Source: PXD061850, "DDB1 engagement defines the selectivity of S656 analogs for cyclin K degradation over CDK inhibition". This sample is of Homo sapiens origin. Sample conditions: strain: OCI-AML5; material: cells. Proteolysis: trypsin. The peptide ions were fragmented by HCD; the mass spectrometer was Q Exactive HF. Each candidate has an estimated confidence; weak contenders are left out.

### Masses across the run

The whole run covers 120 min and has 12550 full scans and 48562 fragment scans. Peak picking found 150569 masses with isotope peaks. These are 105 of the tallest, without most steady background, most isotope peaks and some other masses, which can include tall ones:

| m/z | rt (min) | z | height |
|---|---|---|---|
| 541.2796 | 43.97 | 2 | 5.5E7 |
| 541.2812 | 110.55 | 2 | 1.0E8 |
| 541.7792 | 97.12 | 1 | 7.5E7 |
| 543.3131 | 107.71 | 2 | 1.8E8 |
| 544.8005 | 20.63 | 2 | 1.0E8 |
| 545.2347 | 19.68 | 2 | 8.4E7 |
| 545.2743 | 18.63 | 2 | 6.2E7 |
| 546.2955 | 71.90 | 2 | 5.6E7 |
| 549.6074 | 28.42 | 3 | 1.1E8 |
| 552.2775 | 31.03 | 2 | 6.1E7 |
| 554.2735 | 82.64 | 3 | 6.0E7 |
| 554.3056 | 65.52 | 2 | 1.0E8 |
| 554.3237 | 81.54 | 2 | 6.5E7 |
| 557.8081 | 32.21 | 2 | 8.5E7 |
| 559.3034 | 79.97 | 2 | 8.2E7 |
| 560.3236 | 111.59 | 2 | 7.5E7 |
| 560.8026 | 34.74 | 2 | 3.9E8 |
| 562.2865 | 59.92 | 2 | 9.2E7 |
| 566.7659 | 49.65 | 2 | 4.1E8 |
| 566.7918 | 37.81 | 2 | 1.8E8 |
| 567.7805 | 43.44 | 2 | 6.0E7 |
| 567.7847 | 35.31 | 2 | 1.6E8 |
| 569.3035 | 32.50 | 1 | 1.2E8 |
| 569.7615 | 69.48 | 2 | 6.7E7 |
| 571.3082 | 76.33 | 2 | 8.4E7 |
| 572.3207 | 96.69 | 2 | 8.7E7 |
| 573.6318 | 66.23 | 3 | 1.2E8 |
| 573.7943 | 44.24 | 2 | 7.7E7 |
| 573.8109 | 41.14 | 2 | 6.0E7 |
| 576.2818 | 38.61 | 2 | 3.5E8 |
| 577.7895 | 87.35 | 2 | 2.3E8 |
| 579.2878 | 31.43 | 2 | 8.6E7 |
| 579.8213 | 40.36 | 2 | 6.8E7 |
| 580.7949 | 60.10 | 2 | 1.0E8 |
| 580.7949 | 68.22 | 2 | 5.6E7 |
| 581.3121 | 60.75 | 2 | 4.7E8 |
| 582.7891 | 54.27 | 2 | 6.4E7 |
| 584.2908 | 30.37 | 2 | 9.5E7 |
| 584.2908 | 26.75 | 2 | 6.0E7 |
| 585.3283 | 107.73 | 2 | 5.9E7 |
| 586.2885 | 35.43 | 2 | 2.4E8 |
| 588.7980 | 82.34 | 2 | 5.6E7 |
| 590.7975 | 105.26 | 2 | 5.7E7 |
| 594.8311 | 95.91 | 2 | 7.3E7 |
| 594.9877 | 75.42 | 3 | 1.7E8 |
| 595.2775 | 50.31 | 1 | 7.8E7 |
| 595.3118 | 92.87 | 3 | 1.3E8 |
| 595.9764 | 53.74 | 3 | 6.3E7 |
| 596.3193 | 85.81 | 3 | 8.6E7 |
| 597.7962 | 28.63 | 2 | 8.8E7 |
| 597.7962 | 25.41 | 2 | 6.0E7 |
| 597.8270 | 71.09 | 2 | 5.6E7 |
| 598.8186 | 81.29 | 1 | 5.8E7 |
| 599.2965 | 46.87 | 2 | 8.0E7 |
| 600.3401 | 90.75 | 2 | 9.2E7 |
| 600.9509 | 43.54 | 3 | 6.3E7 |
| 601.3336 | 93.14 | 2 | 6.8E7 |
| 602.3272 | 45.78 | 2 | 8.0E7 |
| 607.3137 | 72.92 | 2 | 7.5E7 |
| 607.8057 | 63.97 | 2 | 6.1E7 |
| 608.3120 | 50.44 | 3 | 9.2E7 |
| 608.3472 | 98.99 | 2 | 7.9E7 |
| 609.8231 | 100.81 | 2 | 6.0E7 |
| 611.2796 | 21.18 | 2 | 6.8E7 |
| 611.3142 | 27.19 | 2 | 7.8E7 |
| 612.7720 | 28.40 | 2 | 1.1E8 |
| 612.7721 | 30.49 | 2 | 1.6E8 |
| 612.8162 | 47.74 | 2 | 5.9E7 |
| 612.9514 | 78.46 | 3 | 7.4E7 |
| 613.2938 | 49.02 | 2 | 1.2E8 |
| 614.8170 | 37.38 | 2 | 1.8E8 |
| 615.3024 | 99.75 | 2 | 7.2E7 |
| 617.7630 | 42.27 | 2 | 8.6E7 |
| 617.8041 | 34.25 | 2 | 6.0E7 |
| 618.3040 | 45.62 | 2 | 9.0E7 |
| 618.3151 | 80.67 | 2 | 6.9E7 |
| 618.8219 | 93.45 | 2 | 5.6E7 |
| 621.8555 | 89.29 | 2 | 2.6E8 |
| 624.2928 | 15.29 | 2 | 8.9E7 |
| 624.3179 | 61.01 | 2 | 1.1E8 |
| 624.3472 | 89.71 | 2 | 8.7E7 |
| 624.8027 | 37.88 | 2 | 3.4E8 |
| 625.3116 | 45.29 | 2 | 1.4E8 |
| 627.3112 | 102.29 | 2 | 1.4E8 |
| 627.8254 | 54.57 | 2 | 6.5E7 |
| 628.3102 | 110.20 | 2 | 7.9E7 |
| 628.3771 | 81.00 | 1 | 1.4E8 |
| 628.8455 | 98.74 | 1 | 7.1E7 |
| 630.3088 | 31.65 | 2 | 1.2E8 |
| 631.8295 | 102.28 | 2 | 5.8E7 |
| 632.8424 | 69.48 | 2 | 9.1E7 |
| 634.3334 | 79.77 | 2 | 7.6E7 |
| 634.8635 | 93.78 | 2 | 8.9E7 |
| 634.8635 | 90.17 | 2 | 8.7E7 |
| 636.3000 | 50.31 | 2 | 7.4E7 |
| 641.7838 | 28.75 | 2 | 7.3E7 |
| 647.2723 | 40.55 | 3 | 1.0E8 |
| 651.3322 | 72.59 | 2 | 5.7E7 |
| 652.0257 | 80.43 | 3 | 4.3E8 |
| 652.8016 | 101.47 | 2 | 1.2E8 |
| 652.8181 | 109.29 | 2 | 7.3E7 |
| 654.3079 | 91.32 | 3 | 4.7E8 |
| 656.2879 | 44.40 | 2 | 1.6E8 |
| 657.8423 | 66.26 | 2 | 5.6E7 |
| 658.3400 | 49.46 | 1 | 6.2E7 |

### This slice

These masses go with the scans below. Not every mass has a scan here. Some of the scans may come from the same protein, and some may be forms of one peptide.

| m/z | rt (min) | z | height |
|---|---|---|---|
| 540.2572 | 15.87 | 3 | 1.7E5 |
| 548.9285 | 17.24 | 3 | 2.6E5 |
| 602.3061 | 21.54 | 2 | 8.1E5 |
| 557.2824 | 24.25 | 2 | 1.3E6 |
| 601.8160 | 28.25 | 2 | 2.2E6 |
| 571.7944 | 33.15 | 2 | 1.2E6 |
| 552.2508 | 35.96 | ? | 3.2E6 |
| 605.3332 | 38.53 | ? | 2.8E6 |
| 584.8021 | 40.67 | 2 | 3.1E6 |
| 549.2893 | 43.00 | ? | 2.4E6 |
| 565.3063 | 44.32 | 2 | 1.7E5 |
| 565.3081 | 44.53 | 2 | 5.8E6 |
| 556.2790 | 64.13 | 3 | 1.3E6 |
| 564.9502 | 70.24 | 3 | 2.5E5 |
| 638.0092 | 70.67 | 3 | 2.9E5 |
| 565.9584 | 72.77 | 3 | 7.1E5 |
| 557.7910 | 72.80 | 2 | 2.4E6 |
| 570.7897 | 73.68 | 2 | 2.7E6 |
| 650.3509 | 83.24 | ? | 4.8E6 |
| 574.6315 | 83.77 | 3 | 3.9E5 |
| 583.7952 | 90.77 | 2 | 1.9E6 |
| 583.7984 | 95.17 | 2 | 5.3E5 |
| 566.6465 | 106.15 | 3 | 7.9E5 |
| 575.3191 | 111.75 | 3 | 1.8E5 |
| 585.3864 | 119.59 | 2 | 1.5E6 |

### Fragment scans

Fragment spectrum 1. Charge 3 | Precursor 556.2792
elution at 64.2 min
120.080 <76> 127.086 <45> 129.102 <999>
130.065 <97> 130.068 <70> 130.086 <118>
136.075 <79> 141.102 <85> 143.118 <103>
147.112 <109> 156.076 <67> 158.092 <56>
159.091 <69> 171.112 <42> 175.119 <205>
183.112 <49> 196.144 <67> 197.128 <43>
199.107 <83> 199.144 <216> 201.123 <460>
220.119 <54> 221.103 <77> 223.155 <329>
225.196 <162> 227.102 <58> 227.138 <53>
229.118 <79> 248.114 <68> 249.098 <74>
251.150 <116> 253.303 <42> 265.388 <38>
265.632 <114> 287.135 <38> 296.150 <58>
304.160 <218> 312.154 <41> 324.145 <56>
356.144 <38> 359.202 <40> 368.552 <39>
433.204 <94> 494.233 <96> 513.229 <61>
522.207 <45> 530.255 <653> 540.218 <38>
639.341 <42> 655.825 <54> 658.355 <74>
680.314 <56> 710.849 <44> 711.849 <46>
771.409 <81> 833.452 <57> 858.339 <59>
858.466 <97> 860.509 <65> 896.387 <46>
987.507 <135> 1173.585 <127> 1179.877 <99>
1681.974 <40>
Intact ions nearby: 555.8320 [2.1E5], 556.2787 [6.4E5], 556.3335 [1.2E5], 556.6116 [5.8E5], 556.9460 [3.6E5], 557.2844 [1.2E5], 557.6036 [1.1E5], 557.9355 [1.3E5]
Fragment ions: y1 +R = 175.119; y2 +E = 304.160; y3 +E = 433.204; y4 +P = 530.255; y4 2+ = 265.632; y5 +K = 658.355; y7 +SL = 858.466; y8 +E = 987.507; y9 +W = 1173.585; y10 2+ +H = 655.825; b2 +DI = 229.118; b4 +QH = 494.233; b5 +W = 680.314; b7 +ES = 896.387; y1-NH3 = 158.092; y2-NH3 = 287.135; y4-NH3 = 513.229; y11-H2O 2+ = 710.849; a2 = 201.123; internal PEE = 356.144; internal HWES = 540.218; W immonium = 159.091
First choice: DIQHWESLKPEER
Estimated probability: 99%

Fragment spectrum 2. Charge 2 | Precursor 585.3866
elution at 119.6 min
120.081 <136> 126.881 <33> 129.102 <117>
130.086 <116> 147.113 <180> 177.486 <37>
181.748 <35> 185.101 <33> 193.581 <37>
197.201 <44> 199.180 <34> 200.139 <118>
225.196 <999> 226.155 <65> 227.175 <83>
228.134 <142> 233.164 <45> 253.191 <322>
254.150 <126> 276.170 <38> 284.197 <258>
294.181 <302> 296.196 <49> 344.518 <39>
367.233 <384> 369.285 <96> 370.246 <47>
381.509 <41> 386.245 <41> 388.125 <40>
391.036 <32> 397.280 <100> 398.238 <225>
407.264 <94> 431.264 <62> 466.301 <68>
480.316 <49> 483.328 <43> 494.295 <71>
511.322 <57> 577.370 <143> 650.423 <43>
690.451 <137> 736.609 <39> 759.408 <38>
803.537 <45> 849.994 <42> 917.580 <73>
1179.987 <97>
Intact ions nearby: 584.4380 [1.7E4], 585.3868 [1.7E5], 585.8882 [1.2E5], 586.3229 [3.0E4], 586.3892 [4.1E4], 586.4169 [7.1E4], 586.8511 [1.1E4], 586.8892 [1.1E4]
Fragment ions: y1 +K = 147.113; y2 +F = 294.181; y3 +I = 407.264; y5 +GL = 577.370; y6 +L = 690.451; y7 +I = 803.537; y8 +N = 917.580; b2 +(+26)-LL = 253.191; b3 +N = 367.233; b4 +I = 480.316; b6 +LG = 650.423; y1-H2O = 129.102; y1-NH3 = 130.086; y2-H2O = 276.170; a2 = 225.196; internal IL-CO = 199.180; internal LN-CO = 200.139; internal IL = 227.175; internal LN = 228.134; internal ILG = 284.197; internal ILGL = 397.280; internal NILG = 398.238; internal GLIF = 431.264; F immonium = 120.081
First choice: (+26)-LLNILGLIFK
Estimated probability: 90%

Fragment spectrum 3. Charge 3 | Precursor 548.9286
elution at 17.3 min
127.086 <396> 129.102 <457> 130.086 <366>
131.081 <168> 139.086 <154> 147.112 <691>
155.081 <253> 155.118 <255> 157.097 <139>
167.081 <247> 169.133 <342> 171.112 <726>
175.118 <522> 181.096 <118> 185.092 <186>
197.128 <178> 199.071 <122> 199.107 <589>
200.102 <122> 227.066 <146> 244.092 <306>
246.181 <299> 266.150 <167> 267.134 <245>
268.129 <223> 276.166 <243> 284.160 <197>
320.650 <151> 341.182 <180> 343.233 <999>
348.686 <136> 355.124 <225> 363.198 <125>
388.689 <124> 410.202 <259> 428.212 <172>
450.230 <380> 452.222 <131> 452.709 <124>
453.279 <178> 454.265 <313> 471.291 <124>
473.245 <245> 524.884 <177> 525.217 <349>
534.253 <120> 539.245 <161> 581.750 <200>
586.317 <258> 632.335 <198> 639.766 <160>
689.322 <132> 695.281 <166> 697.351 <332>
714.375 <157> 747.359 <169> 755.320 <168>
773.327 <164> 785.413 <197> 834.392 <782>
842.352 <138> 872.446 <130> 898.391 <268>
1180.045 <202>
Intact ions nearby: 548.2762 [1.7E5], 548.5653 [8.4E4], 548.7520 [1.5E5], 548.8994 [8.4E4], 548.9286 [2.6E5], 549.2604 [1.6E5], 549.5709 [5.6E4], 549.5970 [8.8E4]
Fragment ions: y1 +K = 147.112; y2 +V = 246.181; y3 +P = 343.233; y4 +Q = 471.291; y5 +D = 586.317; y6 +Q = 714.375; y7 +A = 785.413; y8 +S = 872.446; b2 +(+26)-EK = 284.160; b3 +G = 341.182; b4 +S = 428.212; b7 +ETD = 773.327; y1-H2O = 129.102; y1-NH3 = 130.086; y4-H2O = 453.279; y4-NH3 = 454.265; y6-NH3 = 697.351; y6-H2O 2+ = 348.686; b2-H2O = 266.150; b2-NH3 = 267.134; b4-H2O = 410.202; b5-H2O = 539.245; b6-H2O 2+ = 320.650; b7-H2O = 755.320; b8-H2O = 842.352
First choice: (+26)-EKGSETDSAQDQPVK
Estimated probability: 90%

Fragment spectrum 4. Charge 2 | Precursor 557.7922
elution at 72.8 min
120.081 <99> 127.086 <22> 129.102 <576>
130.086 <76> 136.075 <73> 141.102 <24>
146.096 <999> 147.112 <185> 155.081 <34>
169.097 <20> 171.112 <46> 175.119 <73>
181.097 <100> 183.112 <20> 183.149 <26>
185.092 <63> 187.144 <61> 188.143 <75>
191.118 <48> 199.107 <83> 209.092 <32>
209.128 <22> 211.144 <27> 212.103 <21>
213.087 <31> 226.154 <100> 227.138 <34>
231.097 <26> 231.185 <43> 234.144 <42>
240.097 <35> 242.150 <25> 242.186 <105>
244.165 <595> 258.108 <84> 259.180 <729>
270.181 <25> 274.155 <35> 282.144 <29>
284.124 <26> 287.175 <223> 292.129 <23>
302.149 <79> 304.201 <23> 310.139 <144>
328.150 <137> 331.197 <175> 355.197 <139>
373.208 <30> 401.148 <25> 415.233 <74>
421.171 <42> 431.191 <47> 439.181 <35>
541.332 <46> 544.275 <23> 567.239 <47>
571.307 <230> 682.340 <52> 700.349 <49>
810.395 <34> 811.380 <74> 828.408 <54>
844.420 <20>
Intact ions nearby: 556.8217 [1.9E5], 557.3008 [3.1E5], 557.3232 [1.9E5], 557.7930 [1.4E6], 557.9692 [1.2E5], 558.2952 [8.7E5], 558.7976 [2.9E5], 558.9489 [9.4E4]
Fragment ions: y1 +K = 147.112; y2 +P = 244.165; y3 +E = 373.208; y5 +PT = 571.307; y6 +E = 700.349; y7 +Q = 828.408; b2 +(+26)-IF = 287.175; b3 +Q = 415.233; b4 +E = 544.275; y1-H2O = 129.102; y1-NH3 = 130.086; y2-H2O = 226.154; y2-NH3 = 227.138; y3-H2O = 355.197; y6-H2O = 682.340; y7-H2O = 810.395; y7-NH3 = 811.380; a2 = 259.180; internal PT-CO = 171.112; internal PT-H2O = 181.097; internal PT = 199.107; internal TE-H2O = 213.087; internal TE = 231.097; internal QE-H2O = 240.097; internal QE = 258.108; internal EPT-H2O = 310.139; internal EPT = 328.150; F immonium = 120.081
First choice: (+26)-IFQEPTEPK
Estimated probability: 90%

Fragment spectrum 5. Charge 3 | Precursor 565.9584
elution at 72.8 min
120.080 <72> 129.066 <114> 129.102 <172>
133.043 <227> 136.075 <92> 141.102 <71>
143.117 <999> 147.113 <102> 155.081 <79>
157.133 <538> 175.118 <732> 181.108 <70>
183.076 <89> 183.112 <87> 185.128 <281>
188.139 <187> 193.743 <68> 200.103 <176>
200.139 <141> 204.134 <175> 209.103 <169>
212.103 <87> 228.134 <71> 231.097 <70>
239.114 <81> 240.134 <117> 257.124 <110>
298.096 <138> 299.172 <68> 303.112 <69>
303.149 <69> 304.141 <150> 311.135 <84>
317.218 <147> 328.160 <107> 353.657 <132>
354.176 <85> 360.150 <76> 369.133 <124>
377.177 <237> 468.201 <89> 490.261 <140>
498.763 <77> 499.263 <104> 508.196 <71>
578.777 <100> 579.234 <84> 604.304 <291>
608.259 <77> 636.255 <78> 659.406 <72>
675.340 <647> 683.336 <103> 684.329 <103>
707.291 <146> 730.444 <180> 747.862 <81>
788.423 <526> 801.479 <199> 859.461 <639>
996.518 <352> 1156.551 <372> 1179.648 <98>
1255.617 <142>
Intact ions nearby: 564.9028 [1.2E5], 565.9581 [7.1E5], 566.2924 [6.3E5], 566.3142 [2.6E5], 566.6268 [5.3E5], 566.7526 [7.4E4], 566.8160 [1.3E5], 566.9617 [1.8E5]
Fragment ions: y1 +R = 175.118; y3 +SD = 377.177; y4 +I = 490.261; y5 +N = 604.304; y6 +A = 675.340; y7 +I = 788.423; y8 +A = 859.461; y9 +H = 996.518; y9 2+ = 498.763; y10 +C(cam) = 1156.551; y10 2+ = 578.777; y11 +V = 1255.617; b2 +LA = 185.128; y3-NH3 = 360.150; y12-H2O 2+ = 683.336; y13-NH3 2+ = 747.862; a2 = 157.133; internal HA-CO = 181.108; internal AQ = 200.103; internal QV-CO = 200.139; internal HA = 209.103; internal QV = 228.134; internal QQ = 257.124; internal C(cam)H = 298.096; internal IAN = 299.172; internal AQQ = 328.160; internal C(cam)HA = 369.133; internal VC(cam)HA = 468.201; C(cam) immonium = 133.043
First choice: LAQQVC(cam)HAIANISDR
Estimated probability: 99%

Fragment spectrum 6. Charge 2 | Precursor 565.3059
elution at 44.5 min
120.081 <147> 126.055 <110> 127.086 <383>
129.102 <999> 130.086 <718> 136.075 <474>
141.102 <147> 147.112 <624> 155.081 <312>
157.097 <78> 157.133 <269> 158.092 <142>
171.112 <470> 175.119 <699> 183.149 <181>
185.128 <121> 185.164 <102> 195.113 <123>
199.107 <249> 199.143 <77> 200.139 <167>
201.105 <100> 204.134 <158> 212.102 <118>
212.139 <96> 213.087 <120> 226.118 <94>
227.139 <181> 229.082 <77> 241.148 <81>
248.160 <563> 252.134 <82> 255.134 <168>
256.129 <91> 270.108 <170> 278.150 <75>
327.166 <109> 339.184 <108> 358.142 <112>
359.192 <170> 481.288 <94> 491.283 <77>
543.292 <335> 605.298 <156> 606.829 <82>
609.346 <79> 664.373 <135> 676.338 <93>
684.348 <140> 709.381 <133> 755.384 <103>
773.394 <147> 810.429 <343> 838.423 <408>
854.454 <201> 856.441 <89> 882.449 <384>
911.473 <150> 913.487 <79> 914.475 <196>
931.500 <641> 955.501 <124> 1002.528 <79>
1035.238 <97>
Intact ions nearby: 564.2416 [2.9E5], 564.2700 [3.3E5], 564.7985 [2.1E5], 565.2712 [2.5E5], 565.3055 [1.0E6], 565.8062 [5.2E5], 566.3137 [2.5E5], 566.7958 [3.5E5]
Fragment ions: y1 +K = 147.112; y2 +T = 248.160; y5 +PME = 605.298; y8 +GLR = 931.500; b2 +(+26)-TA = 199.107; b3 +G = 256.129; b8 = 882.449; y1-H2O = 129.102; y1-NH3 = 130.086; y3-H2O = 359.192; y8-H2O = 913.487; y8-NH3 = 914.475; a2 = 171.112; a8 = 854.454; internal PME = 358.142
First choice: (+26)-TAGLRPMETK
Estimated probability: 85%

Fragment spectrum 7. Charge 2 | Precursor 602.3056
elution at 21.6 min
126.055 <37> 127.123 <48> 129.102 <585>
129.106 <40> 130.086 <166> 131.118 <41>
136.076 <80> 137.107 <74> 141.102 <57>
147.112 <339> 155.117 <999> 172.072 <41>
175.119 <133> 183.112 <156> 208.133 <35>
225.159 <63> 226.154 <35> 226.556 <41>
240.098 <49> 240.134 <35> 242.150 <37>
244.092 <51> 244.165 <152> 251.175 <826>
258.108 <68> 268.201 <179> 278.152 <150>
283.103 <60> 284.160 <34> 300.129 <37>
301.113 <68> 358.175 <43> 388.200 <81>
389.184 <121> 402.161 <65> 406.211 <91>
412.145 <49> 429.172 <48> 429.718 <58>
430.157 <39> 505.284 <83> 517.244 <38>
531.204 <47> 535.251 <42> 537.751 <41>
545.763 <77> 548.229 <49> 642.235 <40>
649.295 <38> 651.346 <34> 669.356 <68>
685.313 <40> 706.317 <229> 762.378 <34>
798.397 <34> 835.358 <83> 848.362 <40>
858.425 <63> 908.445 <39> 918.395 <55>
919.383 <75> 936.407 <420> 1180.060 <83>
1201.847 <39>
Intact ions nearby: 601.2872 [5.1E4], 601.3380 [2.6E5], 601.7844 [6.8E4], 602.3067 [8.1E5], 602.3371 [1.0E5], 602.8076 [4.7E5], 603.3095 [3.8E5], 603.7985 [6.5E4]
Fragment ions: y1 +K = 147.112; y2 +M = 278.152; y3 +Q = 406.211; y4 +E = 535.251; y5 +N = 649.295; y6 +G = 706.317; y7 +E = 835.358; y8 +T = 936.407; b2 +(+26)-LK = 268.201; b6 = 669.356; b7 +E = 798.397; y1-H2O = 129.102; y1-NH3 = 130.086; y3-H2O = 388.200; y3-NH3 = 389.184; y4-H2O = 517.244; y8-H2O = 918.395; y8-NH3 = 919.383; b2-NH3 = 251.175; b6-H2O = 651.346; b8-H2O = 908.445; internal GN = 172.072; internal EQ-H2O = 240.098; internal NE = 244.092; internal EQ = 258.108; internal EGN-H2O = 283.103; internal EGN = 301.113; internal TEGN = 402.161; internal GNEQ = 429.172; internal EGNE = 430.157
First choice: (+26)-LKTEGNEQMK
Estimated probability: 80%

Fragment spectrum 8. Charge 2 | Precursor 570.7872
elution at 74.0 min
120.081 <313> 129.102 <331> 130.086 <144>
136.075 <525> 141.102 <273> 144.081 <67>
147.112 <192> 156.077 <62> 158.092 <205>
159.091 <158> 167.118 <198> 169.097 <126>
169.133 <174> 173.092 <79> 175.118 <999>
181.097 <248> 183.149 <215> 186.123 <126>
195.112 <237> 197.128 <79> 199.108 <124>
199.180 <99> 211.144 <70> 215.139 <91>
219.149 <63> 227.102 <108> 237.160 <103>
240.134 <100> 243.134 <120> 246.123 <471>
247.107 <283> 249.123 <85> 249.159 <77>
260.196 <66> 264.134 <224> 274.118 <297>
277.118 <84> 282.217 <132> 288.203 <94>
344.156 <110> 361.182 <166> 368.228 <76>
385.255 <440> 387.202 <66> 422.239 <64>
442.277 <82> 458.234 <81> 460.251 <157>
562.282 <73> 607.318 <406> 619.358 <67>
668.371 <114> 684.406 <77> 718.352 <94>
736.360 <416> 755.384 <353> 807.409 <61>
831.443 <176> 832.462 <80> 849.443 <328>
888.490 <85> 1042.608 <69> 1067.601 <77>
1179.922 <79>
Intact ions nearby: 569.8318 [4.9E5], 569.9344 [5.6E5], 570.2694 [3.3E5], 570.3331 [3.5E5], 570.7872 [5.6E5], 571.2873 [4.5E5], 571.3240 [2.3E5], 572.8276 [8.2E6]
Fragment ions: y1 +R = 175.118; y3 +AD = 361.182; y4 +V = 460.251; y5 +F = 607.318; y6 +E = 736.360; y7 +I = 849.443; y1-NH3 = 158.092; y3-NH3 = 344.156; y6-H2O = 718.352; b2-H2O = 274.118; b3-H2O = 387.202; a2 = 264.134; internal IE-CO = 215.139; internal IE = 243.134; internal EF-CO = 249.123; internal EF = 277.118; F immonium = 120.081; Y immonium = 136.075
First choice: QYIEFVADR
Estimated probability: 99%

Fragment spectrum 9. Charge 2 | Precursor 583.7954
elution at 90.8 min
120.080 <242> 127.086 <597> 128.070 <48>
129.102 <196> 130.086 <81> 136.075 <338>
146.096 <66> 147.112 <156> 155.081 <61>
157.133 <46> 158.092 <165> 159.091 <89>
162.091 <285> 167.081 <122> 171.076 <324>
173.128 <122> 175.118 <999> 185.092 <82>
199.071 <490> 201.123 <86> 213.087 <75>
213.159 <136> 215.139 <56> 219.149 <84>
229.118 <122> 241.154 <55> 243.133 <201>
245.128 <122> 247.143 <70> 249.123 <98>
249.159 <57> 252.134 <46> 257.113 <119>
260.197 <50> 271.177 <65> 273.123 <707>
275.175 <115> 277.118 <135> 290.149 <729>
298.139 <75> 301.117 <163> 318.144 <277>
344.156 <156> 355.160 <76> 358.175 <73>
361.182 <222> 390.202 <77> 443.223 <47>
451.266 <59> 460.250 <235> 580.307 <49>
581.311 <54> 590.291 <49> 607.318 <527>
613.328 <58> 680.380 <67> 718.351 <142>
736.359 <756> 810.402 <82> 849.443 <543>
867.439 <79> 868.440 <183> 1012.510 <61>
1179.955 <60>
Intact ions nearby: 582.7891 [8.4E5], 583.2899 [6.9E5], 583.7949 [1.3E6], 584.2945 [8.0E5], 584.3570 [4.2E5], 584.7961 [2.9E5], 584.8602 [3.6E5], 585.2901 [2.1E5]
Compared with scan 8, this peptide measures about 26.02 Da heavier. Shared peaks include scan 8's y1, y3, y4, y5, y6 and y7.
Fragment ions: y1 +R = 175.118; y3 +AD = 361.182; y4 +V = 460.250; y5 +F = 607.318; y6 +E = 736.359; y7 +I = 849.443; y8 +Y = 1012.510; b1 +(+26)-Q = 155.081; b2 +Y = 318.144; y1-NH3 = 158.092; y3-NH3 = 344.156; y4-NH3 = 443.223; y5-NH3 = 590.291; y6-H2O = 718.351; b2-NH3 = 301.117; a1 = 127.086; internal IE-CO = 215.139; internal FV-CO = 219.149; internal IE = 243.133; internal FV = 247.143; internal EF-CO = 249.123; internal EF = 277.118; internal IEF = 390.202; F immonium = 120.080; Y immonium = 136.075
First choice: (+26)-QYIEFVADR
Estimated probability: 90%

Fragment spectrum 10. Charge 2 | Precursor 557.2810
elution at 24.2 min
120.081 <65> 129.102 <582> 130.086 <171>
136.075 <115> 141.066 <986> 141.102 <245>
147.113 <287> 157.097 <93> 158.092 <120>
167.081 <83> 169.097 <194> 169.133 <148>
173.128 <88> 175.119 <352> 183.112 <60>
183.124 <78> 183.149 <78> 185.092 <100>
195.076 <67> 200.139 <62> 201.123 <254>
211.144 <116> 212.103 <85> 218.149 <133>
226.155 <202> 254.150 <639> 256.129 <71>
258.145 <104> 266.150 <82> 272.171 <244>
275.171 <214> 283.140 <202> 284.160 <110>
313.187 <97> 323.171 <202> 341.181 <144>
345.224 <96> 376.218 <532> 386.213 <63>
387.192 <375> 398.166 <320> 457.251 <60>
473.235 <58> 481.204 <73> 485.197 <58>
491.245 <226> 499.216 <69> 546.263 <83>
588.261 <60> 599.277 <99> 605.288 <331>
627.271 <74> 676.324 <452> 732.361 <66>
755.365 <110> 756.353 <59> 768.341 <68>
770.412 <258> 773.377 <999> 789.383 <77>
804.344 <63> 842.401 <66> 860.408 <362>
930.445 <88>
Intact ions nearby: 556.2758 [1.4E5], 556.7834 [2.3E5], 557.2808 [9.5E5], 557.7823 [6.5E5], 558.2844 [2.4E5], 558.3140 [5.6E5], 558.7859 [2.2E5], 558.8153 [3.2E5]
Fragment ions: y1 +K = 147.113; y2 +A = 218.149; y3 +G = 275.171; y4 +T = 376.218; y5 +D = 491.245; y6 +N = 605.288; y7 +A = 676.324; y8 +P = 773.377; y8 2+ = 387.192; y9 +S = 860.408; b2 +(+26)-GG = 141.066; b3 +L = 254.150; b4 +S = 341.181; y1-H2O = 129.102; y1-NH3 = 130.086; y2-H2O = 200.139; y2-NH3 = 201.123; y3-NH3 = 258.145; y5-H2O = 473.235; y6-NH3 = 588.261; y8-H2O = 755.365; y8-NH3 = 756.353; y9-H2O = 842.401; b4-H2O = 323.171; a3 = 226.155; a4 = 313.187; internal PA-CO = 141.102; internal SP-CO = 157.097; internal SP-H2O = 167.081; internal PA = 169.097; internal SP = 185.092; internal SPA = 256.129; internal PAN = 283.140; internal PAND = 398.166; internal PANDT = 499.216
First choice: (+26)-GGLSPANDTGAK
Estimated probability: 90%

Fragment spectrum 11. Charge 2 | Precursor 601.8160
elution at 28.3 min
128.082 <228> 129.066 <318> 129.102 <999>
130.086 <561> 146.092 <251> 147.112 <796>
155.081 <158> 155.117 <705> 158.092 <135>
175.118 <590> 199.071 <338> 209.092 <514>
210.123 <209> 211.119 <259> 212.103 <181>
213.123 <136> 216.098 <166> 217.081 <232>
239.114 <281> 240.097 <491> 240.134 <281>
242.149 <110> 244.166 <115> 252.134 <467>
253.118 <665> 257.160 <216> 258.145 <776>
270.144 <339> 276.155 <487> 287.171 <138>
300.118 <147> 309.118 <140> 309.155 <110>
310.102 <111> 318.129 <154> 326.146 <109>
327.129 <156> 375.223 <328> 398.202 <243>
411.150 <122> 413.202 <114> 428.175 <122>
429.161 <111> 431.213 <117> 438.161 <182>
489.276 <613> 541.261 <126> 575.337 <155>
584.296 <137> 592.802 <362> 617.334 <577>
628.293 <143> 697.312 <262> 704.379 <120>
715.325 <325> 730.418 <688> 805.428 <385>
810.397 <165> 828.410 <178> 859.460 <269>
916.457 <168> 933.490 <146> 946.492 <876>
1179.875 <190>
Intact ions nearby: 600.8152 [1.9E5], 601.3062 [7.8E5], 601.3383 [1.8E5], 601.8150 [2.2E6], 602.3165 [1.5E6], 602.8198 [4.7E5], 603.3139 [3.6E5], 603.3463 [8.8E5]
Fragment ions: y1 +K = 147.112; y2 +E = 276.155; y3 +V = 375.223; y5 +SL = 575.337; y6 +E = 704.379; y7 +T = 805.428; y8 +Q = 933.490; b2 +(+26)-DK = 270.144; b3 +Q = 398.202; b5 +TE = 628.293; b6 +S = 715.325; b7 +L = 828.410; y1-H2O = 129.102; y1-NH3 = 130.086; y2-H2O = 258.145; y8-NH3 = 916.457; b2-H2O = 252.134; b2-NH3 = 253.118; b6-H2O = 697.312; b7-H2O = 810.397; a2 = 242.149; internal TES-H2O = 300.118; internal TES = 318.129; internal TESL = 431.213
First choice: (+26)-DKQTESLVEK
Estimated probability: 90%

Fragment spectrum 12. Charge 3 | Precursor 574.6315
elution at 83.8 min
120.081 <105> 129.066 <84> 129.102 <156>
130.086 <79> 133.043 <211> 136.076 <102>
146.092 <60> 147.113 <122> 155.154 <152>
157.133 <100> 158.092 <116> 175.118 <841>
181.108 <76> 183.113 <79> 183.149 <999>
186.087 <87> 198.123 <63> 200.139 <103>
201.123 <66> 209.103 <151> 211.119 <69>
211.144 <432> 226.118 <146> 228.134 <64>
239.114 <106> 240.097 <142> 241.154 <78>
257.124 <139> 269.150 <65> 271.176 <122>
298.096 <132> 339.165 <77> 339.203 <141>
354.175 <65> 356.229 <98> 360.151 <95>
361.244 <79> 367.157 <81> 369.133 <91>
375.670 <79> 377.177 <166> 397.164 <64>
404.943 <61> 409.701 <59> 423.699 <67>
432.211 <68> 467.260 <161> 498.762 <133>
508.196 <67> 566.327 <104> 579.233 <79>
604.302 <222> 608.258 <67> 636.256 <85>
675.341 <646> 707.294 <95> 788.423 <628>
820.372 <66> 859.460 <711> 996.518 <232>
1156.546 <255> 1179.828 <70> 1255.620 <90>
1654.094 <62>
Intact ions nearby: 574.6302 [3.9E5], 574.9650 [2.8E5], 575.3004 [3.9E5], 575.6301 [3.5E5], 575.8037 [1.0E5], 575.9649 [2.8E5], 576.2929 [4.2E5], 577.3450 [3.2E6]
Compared with scan 5, the neutral mass is about 26.02 Da heavier. Recurring here: scan 5's y5, y6, y7, y8, y9, y9 2+, y10 and y11. Moved by the same mass: scan 5's b2 to 211.144.
Fragment ions: y1 +R = 175.118; y3 +SD = 377.177; y5 +NI = 604.302; y6 +A = 675.341; y7 +I = 788.423; y8 +A = 859.460; y9 +H = 996.518; y9 2+ = 498.762; y10 +C(cam) = 1156.546; y11 +V = 1255.620; b2 +(+26)-LA = 211.144; b3 +Q = 339.203; b4 +Q = 467.260; b5 +V = 566.327; b7 2+ +C(cam)H = 432.211; y1-NH3 = 158.092; y3-NH3 = 360.151; b7-NH3 2+ = 423.699; a2 = 183.149; internal HA-CO = 181.108; internal IS-H2O = 183.113; internal AN = 186.087; internal QV-CO = 200.139; internal IS = 201.123; internal HA = 209.103; internal QV = 228.134; internal QQ = 257.124; internal C(cam)H = 298.096; internal C(cam)HA = 369.133; internal VC(cam)H = 397.164; C(cam) immonium = 133.043
First choice: (+26)-LAQQVC(cam)HAIANISDR
Estimated probability: 85%

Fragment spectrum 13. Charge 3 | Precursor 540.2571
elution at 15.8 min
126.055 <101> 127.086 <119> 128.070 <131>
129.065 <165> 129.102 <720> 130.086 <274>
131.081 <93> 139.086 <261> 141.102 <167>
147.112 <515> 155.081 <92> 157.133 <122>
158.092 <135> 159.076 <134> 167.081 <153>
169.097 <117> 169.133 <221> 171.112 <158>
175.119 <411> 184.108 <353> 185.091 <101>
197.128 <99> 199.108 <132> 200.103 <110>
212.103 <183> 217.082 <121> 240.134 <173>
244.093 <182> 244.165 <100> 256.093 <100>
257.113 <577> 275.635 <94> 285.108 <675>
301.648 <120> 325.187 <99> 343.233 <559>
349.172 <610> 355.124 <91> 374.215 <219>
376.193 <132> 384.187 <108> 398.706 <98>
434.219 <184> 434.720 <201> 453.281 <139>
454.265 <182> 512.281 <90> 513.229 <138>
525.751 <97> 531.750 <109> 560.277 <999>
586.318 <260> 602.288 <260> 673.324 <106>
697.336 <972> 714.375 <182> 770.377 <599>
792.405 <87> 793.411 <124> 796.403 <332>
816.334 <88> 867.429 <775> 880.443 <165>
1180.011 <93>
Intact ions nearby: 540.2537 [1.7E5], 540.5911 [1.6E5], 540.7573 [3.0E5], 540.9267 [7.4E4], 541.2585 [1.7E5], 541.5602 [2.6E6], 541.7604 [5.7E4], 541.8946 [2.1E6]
Against scan 3, this peptide measures about 26.01 Da lighter. The peaks in common include scan 3's y1, y3, y5 and y6.
Fragment ions: y1 +K = 147.112; y3 +PV = 343.233; y5 +DQ = 586.318; y6 +Q = 714.375; y1-H2O = 129.102; y1-NH3 = 130.086; y4-H2O = 453.281; y4-NH3 = 454.265; b2-H2O = 240.134; b4-H2O = 384.187; b5-H2O = 513.229; b8-H2O = 816.334
First choice: EKGSETDSAQDQPVK
Estimated probability: 90%

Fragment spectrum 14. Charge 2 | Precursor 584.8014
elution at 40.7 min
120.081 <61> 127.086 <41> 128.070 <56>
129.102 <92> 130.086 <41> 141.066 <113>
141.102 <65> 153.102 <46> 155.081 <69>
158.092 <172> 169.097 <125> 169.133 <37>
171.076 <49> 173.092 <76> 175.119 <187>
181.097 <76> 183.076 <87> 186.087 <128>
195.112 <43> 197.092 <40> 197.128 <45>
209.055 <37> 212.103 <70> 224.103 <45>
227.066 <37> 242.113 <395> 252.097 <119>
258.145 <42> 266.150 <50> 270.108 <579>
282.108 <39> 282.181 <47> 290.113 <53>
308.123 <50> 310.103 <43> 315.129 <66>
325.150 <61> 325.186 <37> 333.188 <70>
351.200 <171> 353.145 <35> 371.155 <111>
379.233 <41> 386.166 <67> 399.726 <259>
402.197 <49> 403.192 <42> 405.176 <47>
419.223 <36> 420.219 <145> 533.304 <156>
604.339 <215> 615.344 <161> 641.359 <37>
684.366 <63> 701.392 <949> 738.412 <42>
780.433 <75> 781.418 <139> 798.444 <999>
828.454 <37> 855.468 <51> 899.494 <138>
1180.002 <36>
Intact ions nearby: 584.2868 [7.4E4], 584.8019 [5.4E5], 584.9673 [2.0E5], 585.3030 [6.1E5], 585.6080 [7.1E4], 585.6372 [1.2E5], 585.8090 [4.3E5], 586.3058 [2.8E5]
Fragment ions: y1 +R = 175.119; y3 +GT = 333.188; y4 +S = 420.219; y5 +L = 533.304; y6 +A = 604.339; y7 +P = 701.392; y7 2+ = 351.200; y8 +P = 798.444; y8 2+ = 399.726; y9 +T = 899.494; b2 +(+26)-EN = 270.108; b3 +T = 371.155; y1-NH3 = 158.092; y4-NH3 = 403.192; y7-NH3 = 684.366; y8-H2O = 780.433; y8-NH3 = 781.418; b2-H2O = 252.097; b3-H2O = 353.145; a1 = 128.070; a2 = 242.113; internal PA-CO = 141.102; internal PA = 169.097; internal PP = 195.112; internal LSG = 258.145; internal PPA = 266.150; internal PAL = 282.181; internal PPAL = 379.233
First choice: (+26)-ENTPPALSGTR
Estimated probability: 85%

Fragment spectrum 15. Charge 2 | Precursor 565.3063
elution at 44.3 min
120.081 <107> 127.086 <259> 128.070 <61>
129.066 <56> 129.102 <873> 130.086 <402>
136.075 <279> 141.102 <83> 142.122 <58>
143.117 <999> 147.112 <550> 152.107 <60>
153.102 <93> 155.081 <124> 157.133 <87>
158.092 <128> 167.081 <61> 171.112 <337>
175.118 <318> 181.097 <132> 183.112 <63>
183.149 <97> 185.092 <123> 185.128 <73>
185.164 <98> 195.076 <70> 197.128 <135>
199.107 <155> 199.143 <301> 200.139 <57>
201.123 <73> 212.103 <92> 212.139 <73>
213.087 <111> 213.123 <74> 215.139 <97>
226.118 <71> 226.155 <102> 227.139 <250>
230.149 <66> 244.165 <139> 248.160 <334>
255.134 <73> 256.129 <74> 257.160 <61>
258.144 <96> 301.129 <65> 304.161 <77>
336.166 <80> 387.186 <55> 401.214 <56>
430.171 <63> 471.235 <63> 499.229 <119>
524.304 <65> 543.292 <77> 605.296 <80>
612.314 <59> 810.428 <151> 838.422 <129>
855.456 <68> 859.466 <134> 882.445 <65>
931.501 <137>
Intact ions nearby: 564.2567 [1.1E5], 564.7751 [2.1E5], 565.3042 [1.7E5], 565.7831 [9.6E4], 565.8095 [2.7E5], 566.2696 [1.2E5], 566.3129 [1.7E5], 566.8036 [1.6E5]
The same precursor as scan 6 and at about the same time. Shared peaks include scan 6's b2, b3, b8, y1, y2, y5 and y8.
Fragment ions: y1 +K = 147.112; y2 +T = 248.160; y5 +PME = 605.296; y8 +GLR = 931.501; b1 +(+26)-T = 128.070; b2 +A = 199.107; b3 +G = 256.129; b8 = 882.445; y1-H2O = 129.102; y1-NH3 = 130.086; y2-H2O = 230.149; b2-H2O = 181.097; a2 = 171.112
First choice: (+26)-TAGLRPMETK
Estimated probability: 90%

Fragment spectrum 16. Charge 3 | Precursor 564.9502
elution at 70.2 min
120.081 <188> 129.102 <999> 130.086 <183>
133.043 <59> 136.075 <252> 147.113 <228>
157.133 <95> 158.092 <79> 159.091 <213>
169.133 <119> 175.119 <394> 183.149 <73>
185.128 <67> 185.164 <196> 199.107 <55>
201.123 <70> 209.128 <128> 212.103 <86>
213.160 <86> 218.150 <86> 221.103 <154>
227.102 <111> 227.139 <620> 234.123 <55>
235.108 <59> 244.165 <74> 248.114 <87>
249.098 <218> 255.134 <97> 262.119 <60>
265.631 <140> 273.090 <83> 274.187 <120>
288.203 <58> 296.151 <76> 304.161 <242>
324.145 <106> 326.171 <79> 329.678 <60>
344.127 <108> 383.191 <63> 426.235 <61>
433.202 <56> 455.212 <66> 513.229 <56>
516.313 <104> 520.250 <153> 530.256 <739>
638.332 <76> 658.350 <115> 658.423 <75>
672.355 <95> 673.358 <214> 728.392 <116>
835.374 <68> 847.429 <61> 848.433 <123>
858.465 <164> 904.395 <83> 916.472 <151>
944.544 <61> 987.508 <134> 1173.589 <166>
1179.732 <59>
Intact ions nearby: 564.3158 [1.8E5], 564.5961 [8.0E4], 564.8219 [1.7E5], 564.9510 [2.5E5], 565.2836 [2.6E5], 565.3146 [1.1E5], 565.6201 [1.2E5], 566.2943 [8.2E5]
Against scan 1, this peptide measures about 26.01 Da heavier. Recurring here: scan 1's y2, y3, y4, y4 2+, y5, y7, y8 and y9. Shifted by that mass: that scan's b2 to 255.134, b4 to 520.250.
Fragment ions: y1 +R = 175.119; y2 +E = 304.161; y3 +E = 433.202; y4 +P = 530.256; y4 2+ = 265.631; y5 +K = 658.350; y5 2+ = 329.678; y7 +SL = 858.465; y8 +E = 987.508; y9 +W = 1173.589; b2 +(+26)-DI = 255.134; b3 +Q = 383.191; b4 +H = 520.250; b6 +WE = 835.374; y1-NH3 = 158.092; y4-NH3 = 513.229; b7-H2O = 904.395; a2 = 227.139; W immonium = 159.091
First choice: (+26)-DIQHWESLKPEER
Estimated probability: 90%

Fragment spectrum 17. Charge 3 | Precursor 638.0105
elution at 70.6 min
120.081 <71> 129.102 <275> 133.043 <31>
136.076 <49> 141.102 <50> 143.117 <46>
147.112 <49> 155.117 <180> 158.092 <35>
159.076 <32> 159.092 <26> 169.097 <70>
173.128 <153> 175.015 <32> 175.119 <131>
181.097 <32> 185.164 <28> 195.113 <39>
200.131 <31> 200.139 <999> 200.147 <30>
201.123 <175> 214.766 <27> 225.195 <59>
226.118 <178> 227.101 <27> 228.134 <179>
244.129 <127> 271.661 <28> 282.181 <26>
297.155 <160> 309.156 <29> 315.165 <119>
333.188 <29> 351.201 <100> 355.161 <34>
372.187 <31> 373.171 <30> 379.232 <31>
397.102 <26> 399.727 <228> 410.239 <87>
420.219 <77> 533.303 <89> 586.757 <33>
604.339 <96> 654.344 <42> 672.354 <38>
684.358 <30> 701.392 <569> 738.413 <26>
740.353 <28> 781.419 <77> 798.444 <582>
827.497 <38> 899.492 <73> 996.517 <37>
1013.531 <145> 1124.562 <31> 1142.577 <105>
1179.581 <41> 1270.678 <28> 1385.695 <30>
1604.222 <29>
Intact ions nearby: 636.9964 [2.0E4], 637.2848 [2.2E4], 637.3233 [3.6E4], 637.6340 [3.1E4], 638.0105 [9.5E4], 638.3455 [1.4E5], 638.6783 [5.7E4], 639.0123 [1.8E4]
Compared with scan 14, this peptide measures about 743.42 Da heavier. Shared peaks include scan 14's y3, y4, y5, y6, y7, y7 2+, y8 and y8 2+. Shifted by that mass: that scan's b2 to 1013.531 (b9 here).
Fragment ions: y1 +R = 175.119; y3 +GT = 333.188; y4 +S = 420.219; y5 +L = 533.303; y6 +A = 604.339; y7 +P = 701.392; y7 2+ = 351.201; y8 +P = 798.444; y8 2+ = 399.727; y11 +ENT = 1142.577; y12 +K = 1270.678; y13 +D = 1385.695; b2 +(cam)-GL = 228.134; b3 +S = 315.165; b9 = 1013.531; y1-NH3 = 158.092; y8-NH3 = 781.419; y11-H2O = 1124.562; b3-H2O = 297.155; b4-H2O = 410.239; a2 = 200.139; internal PA-CO = 141.102; internal GT = 159.076; internal PA = 169.097; internal LS-CO = 173.128; internal PP = 195.113; internal LS = 201.123; internal DK = 244.129; internal PAL = 282.181; internal DKE-H2O = 355.161; internal KEN = 372.187; internal DKE = 373.171; internal PPAL = 379.232
First choice: (cam)-GLSLVDKENTPPALSGTR
Estimated probability: 75%

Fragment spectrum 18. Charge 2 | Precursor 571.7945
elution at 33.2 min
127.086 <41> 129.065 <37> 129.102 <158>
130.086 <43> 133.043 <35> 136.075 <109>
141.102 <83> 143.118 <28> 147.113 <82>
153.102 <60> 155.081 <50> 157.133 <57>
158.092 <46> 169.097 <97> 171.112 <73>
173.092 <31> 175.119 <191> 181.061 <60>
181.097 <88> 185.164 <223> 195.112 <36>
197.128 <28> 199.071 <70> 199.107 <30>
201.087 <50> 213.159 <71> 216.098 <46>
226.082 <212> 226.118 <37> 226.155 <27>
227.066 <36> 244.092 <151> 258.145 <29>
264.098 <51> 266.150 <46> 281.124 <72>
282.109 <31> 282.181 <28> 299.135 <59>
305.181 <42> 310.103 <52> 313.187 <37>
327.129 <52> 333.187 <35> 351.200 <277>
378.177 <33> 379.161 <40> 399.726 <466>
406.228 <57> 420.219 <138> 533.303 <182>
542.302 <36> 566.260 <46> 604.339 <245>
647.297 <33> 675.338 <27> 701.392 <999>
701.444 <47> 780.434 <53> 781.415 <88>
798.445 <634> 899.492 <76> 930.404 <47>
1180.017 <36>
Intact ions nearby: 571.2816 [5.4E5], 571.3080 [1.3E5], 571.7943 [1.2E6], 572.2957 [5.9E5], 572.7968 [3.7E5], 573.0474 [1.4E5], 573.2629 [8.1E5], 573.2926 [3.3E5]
Compared with scan 14, this peptide measures about 26.01 Da lighter. Shared peaks include scan 14's y4, y5, y6, y7, y7 2+, y8, y8 2+ and y9. Shifted by that mass: scan 14's b2 to 244.092.
Fragment ions: y1 +R = 175.119; y3 +GT = 333.187; y4 +S = 420.219; y5 +L = 533.303; y6 +A = 604.339; y7 +P = 701.392; y7 2+ = 351.200; y8 +P = 798.445; y8 2+ = 399.726; y9 +T = 899.492; b2 +EN = 244.092; y1-NH3 = 158.092; y8-H2O = 780.434; y8-NH3 = 781.415; b2-H2O = 226.082; b2-NH3 = 227.066; b3-H2O = 327.129; a2 = 216.098; internal PA-CO = 141.102; internal PA = 169.097; internal TP-CO = 171.112; internal TP-H2O = 181.097; internal PP = 195.112; internal TP = 199.107; internal LSG = 258.145; internal PPA = 266.150; internal PAL = 282.181
First choice: ENTPPALSGTR
Estimated probability: 99%

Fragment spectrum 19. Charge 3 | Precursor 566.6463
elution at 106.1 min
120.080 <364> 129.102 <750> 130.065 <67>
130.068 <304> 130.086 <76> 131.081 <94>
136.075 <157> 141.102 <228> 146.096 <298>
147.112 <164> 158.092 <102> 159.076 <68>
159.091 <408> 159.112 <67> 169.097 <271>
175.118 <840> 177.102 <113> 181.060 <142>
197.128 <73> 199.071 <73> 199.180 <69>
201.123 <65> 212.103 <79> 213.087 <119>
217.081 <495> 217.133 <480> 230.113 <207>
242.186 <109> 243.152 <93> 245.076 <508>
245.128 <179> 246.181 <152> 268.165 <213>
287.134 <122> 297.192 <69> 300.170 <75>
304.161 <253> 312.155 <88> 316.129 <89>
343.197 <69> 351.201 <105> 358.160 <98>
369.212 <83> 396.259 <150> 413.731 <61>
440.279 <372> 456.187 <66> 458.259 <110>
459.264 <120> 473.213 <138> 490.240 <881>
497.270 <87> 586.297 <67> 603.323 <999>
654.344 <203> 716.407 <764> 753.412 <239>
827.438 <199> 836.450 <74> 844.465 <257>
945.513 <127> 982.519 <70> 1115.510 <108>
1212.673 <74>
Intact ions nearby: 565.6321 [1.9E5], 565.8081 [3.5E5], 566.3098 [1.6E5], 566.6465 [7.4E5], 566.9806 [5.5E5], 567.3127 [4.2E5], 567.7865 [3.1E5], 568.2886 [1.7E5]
Fragment ions: y1 +R = 175.118; y2 +E = 304.161; y3 +W = 490.240; y4 +L = 603.323; y5 +L = 716.407; y6 +Q = 844.465; y7 +T = 945.513; y10 +PAV = 1212.673; b2 +DE = 245.076; b3 +L = 358.160; b6 +KPA = 654.344; b7 +V = 753.412; b9 +TQ = 982.519; y1-NH3 = 158.092; y2-NH3 = 287.134; y3-NH3 = 473.213; y4-NH3 = 586.297; y6-NH3 = 827.438; y6-H2O 2+ = 413.731; b8-H2O = 836.450; a2 = 217.081; internal PA-CO = 141.102; internal PA = 169.097; internal VT = 201.123; internal TQ-H2O = 212.103; internal TQ = 230.113; internal LK = 242.186; internal PAV = 268.165; internal KPA = 297.192; internal LW = 300.170; internal WE = 316.129; internal TQL = 343.197; internal PAVT = 369.212; internal KPAV = 396.259; internal PAVTQ = 497.270; W immonium = 159.091
First choice: DELKPAVTQLLWER
Estimated probability: 99%

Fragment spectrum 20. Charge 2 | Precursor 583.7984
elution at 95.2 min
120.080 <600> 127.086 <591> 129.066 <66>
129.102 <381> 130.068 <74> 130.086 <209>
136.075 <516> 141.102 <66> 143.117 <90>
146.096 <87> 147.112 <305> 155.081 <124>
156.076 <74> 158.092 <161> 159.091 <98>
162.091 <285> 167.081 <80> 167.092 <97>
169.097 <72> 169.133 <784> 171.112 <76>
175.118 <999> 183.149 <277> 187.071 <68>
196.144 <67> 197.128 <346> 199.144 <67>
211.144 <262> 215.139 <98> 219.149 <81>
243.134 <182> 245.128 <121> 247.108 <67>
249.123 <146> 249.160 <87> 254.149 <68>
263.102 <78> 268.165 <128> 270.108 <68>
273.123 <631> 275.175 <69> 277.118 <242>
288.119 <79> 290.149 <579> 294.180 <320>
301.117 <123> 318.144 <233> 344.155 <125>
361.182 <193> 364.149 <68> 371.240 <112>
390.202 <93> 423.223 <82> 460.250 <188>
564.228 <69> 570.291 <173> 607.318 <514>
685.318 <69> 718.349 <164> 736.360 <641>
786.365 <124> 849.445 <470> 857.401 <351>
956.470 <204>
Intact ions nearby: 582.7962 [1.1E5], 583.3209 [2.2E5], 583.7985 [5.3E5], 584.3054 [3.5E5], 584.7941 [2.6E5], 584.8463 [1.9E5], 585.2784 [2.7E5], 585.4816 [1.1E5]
Same precursor as scan 9, but 4 min later. Shared peaks include scan 9's b1, b2, y1, y3, y4, y5, y6 and y7.
Fragment ions: y1 +R = 175.118; y3 +AD = 361.182; y4 +V = 460.250; y5 +F = 607.318; y6 +E = 736.360; y7 +I = 849.445; b1 +(+26)-Q = 155.081; b2 +Y = 318.144; y1-NH3 = 158.092; y3-NH3 = 344.155; y6-H2O = 718.349; b2-NH3 = 301.117; a1 = 127.086; internal VA-CO = 143.117; internal VA = 171.112; internal AD = 187.071; internal IE-CO = 215.139; internal IE = 243.134; internal EF-CO = 249.123; internal EF = 277.118; internal IEF = 390.202; F immonium = 120.080; Y immonium = 136.075
First choice: (+26)-QYIEFVADR
Estimated probability: 85%

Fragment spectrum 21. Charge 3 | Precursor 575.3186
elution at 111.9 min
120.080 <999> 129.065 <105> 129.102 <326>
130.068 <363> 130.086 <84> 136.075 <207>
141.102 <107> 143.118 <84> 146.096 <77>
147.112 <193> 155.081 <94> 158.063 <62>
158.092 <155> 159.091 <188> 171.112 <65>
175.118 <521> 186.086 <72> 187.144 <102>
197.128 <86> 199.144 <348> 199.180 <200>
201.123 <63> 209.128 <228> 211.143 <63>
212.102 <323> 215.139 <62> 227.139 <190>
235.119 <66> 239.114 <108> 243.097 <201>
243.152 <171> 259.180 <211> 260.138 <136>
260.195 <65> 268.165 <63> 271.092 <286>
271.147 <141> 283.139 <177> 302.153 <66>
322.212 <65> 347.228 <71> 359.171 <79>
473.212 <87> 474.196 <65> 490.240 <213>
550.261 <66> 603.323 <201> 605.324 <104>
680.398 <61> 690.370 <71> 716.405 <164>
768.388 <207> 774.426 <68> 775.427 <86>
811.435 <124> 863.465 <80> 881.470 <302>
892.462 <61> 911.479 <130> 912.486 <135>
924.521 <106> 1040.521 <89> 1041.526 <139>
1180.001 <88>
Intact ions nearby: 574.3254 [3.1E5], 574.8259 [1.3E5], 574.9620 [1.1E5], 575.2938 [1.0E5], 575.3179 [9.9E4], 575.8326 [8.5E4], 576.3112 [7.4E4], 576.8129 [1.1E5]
Fragment ions: y1 +R = 175.118; y3 +WE = 490.240; y4 +L = 603.323; y5 +L = 716.405; b2 +(+26)-DE = 271.092; y1-NH3 = 158.092; y3-NH3 = 473.212; a2 = 243.097; internal PAV = 268.165; W immonium = 159.091
First choice: (+26)-DELKPAVTQLLWER
Estimated probability: 40%

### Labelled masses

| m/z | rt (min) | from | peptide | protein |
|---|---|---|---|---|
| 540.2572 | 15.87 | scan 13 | EKGSETDSAQDQPVK | NMT1 |
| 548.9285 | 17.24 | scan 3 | (+26)-EKGSETDSAQDQPVK | NMT1 |
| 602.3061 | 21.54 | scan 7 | (+26)-LKTEGNEQMK (uncertain) | SGTA, if the peptide is right |
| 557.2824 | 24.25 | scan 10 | (+26)-GGLSPANDTGAK | NMT1 |
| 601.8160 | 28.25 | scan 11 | (+26)-DKQTESLVEK | NCAPD2 |
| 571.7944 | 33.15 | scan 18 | ENTPPALSGTR | RRM2 |
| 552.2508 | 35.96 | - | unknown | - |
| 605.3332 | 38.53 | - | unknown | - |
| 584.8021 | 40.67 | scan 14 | (+26)-ENTPPALSGTR | RRM2 |
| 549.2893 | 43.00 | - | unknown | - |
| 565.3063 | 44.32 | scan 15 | (+26)-TAGLRPMETK | NMT1 |
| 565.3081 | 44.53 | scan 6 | (+26)-TAGLRPMETK | NMT1 |
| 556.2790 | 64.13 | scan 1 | DIQHWESLKPEER | RRM2 |
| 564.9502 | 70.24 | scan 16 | (+26)-DIQHWESLKPEER | RRM2 |
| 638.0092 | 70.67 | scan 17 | (cam)-GLSLVDKENTPPALSGTR (uncertain) | RRM2, if the peptide is right |
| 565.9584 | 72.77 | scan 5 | LAQQVC(cam)HAIANISDR | NCAPD2 |
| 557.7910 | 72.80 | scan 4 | (+26)-IFQEPTEPK | RRM2 |
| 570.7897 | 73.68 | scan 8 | QYIEFVADR | RRM2 (or a close relative) |
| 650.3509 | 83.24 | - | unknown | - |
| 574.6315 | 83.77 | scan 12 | (+26)-LAQQVC(cam)HAIANISDR | NCAPD2 |
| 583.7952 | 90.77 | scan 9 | (+26)-QYIEFVADR | RRM2 (or a close relative) |
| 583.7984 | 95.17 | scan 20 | (+26)-QYIEFVADR | RRM2 (or a close relative) |
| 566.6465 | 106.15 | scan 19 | DELKPAVTQLLWER | NCAPD2 |
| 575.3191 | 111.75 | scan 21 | (+26)-DELKPAVTQLLWER (only a guess) | NCAPD2, if the peptide is right |
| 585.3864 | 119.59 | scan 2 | (+26)-LLNILGLIFK | NCAPD2 |

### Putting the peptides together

- Scans 1, 4, 8, 9, 14, 16, 18 and 20: 4 peptides of Ribonucleoside-diphosphate reductase subunit M2 (RRM2, P31350). These scans cover residues 31-41, 51-59, 112-124 and 322-330 of its 389 residues. 1 of the peptides could also come from a close relative. Scan 17 may belong here too.
- Scans 2, 5, 11, 12 and 19: 4 peptides of Condensin complex subunit 1 (NCAPD2, Q15021). These scans cover residues 562-571, 746-759, 811-825 and 1200-1209 of its 1401 residues. Scan 21 may belong here too.
- Scans 3, 6, 10, 13 and 15: 3 peptides of Glycylpeptide N-tetradecanoyltransferase 1 (NMT1, P30419). These scans cover residues 44-55, 66-80 and 335-344 of its 496 residues.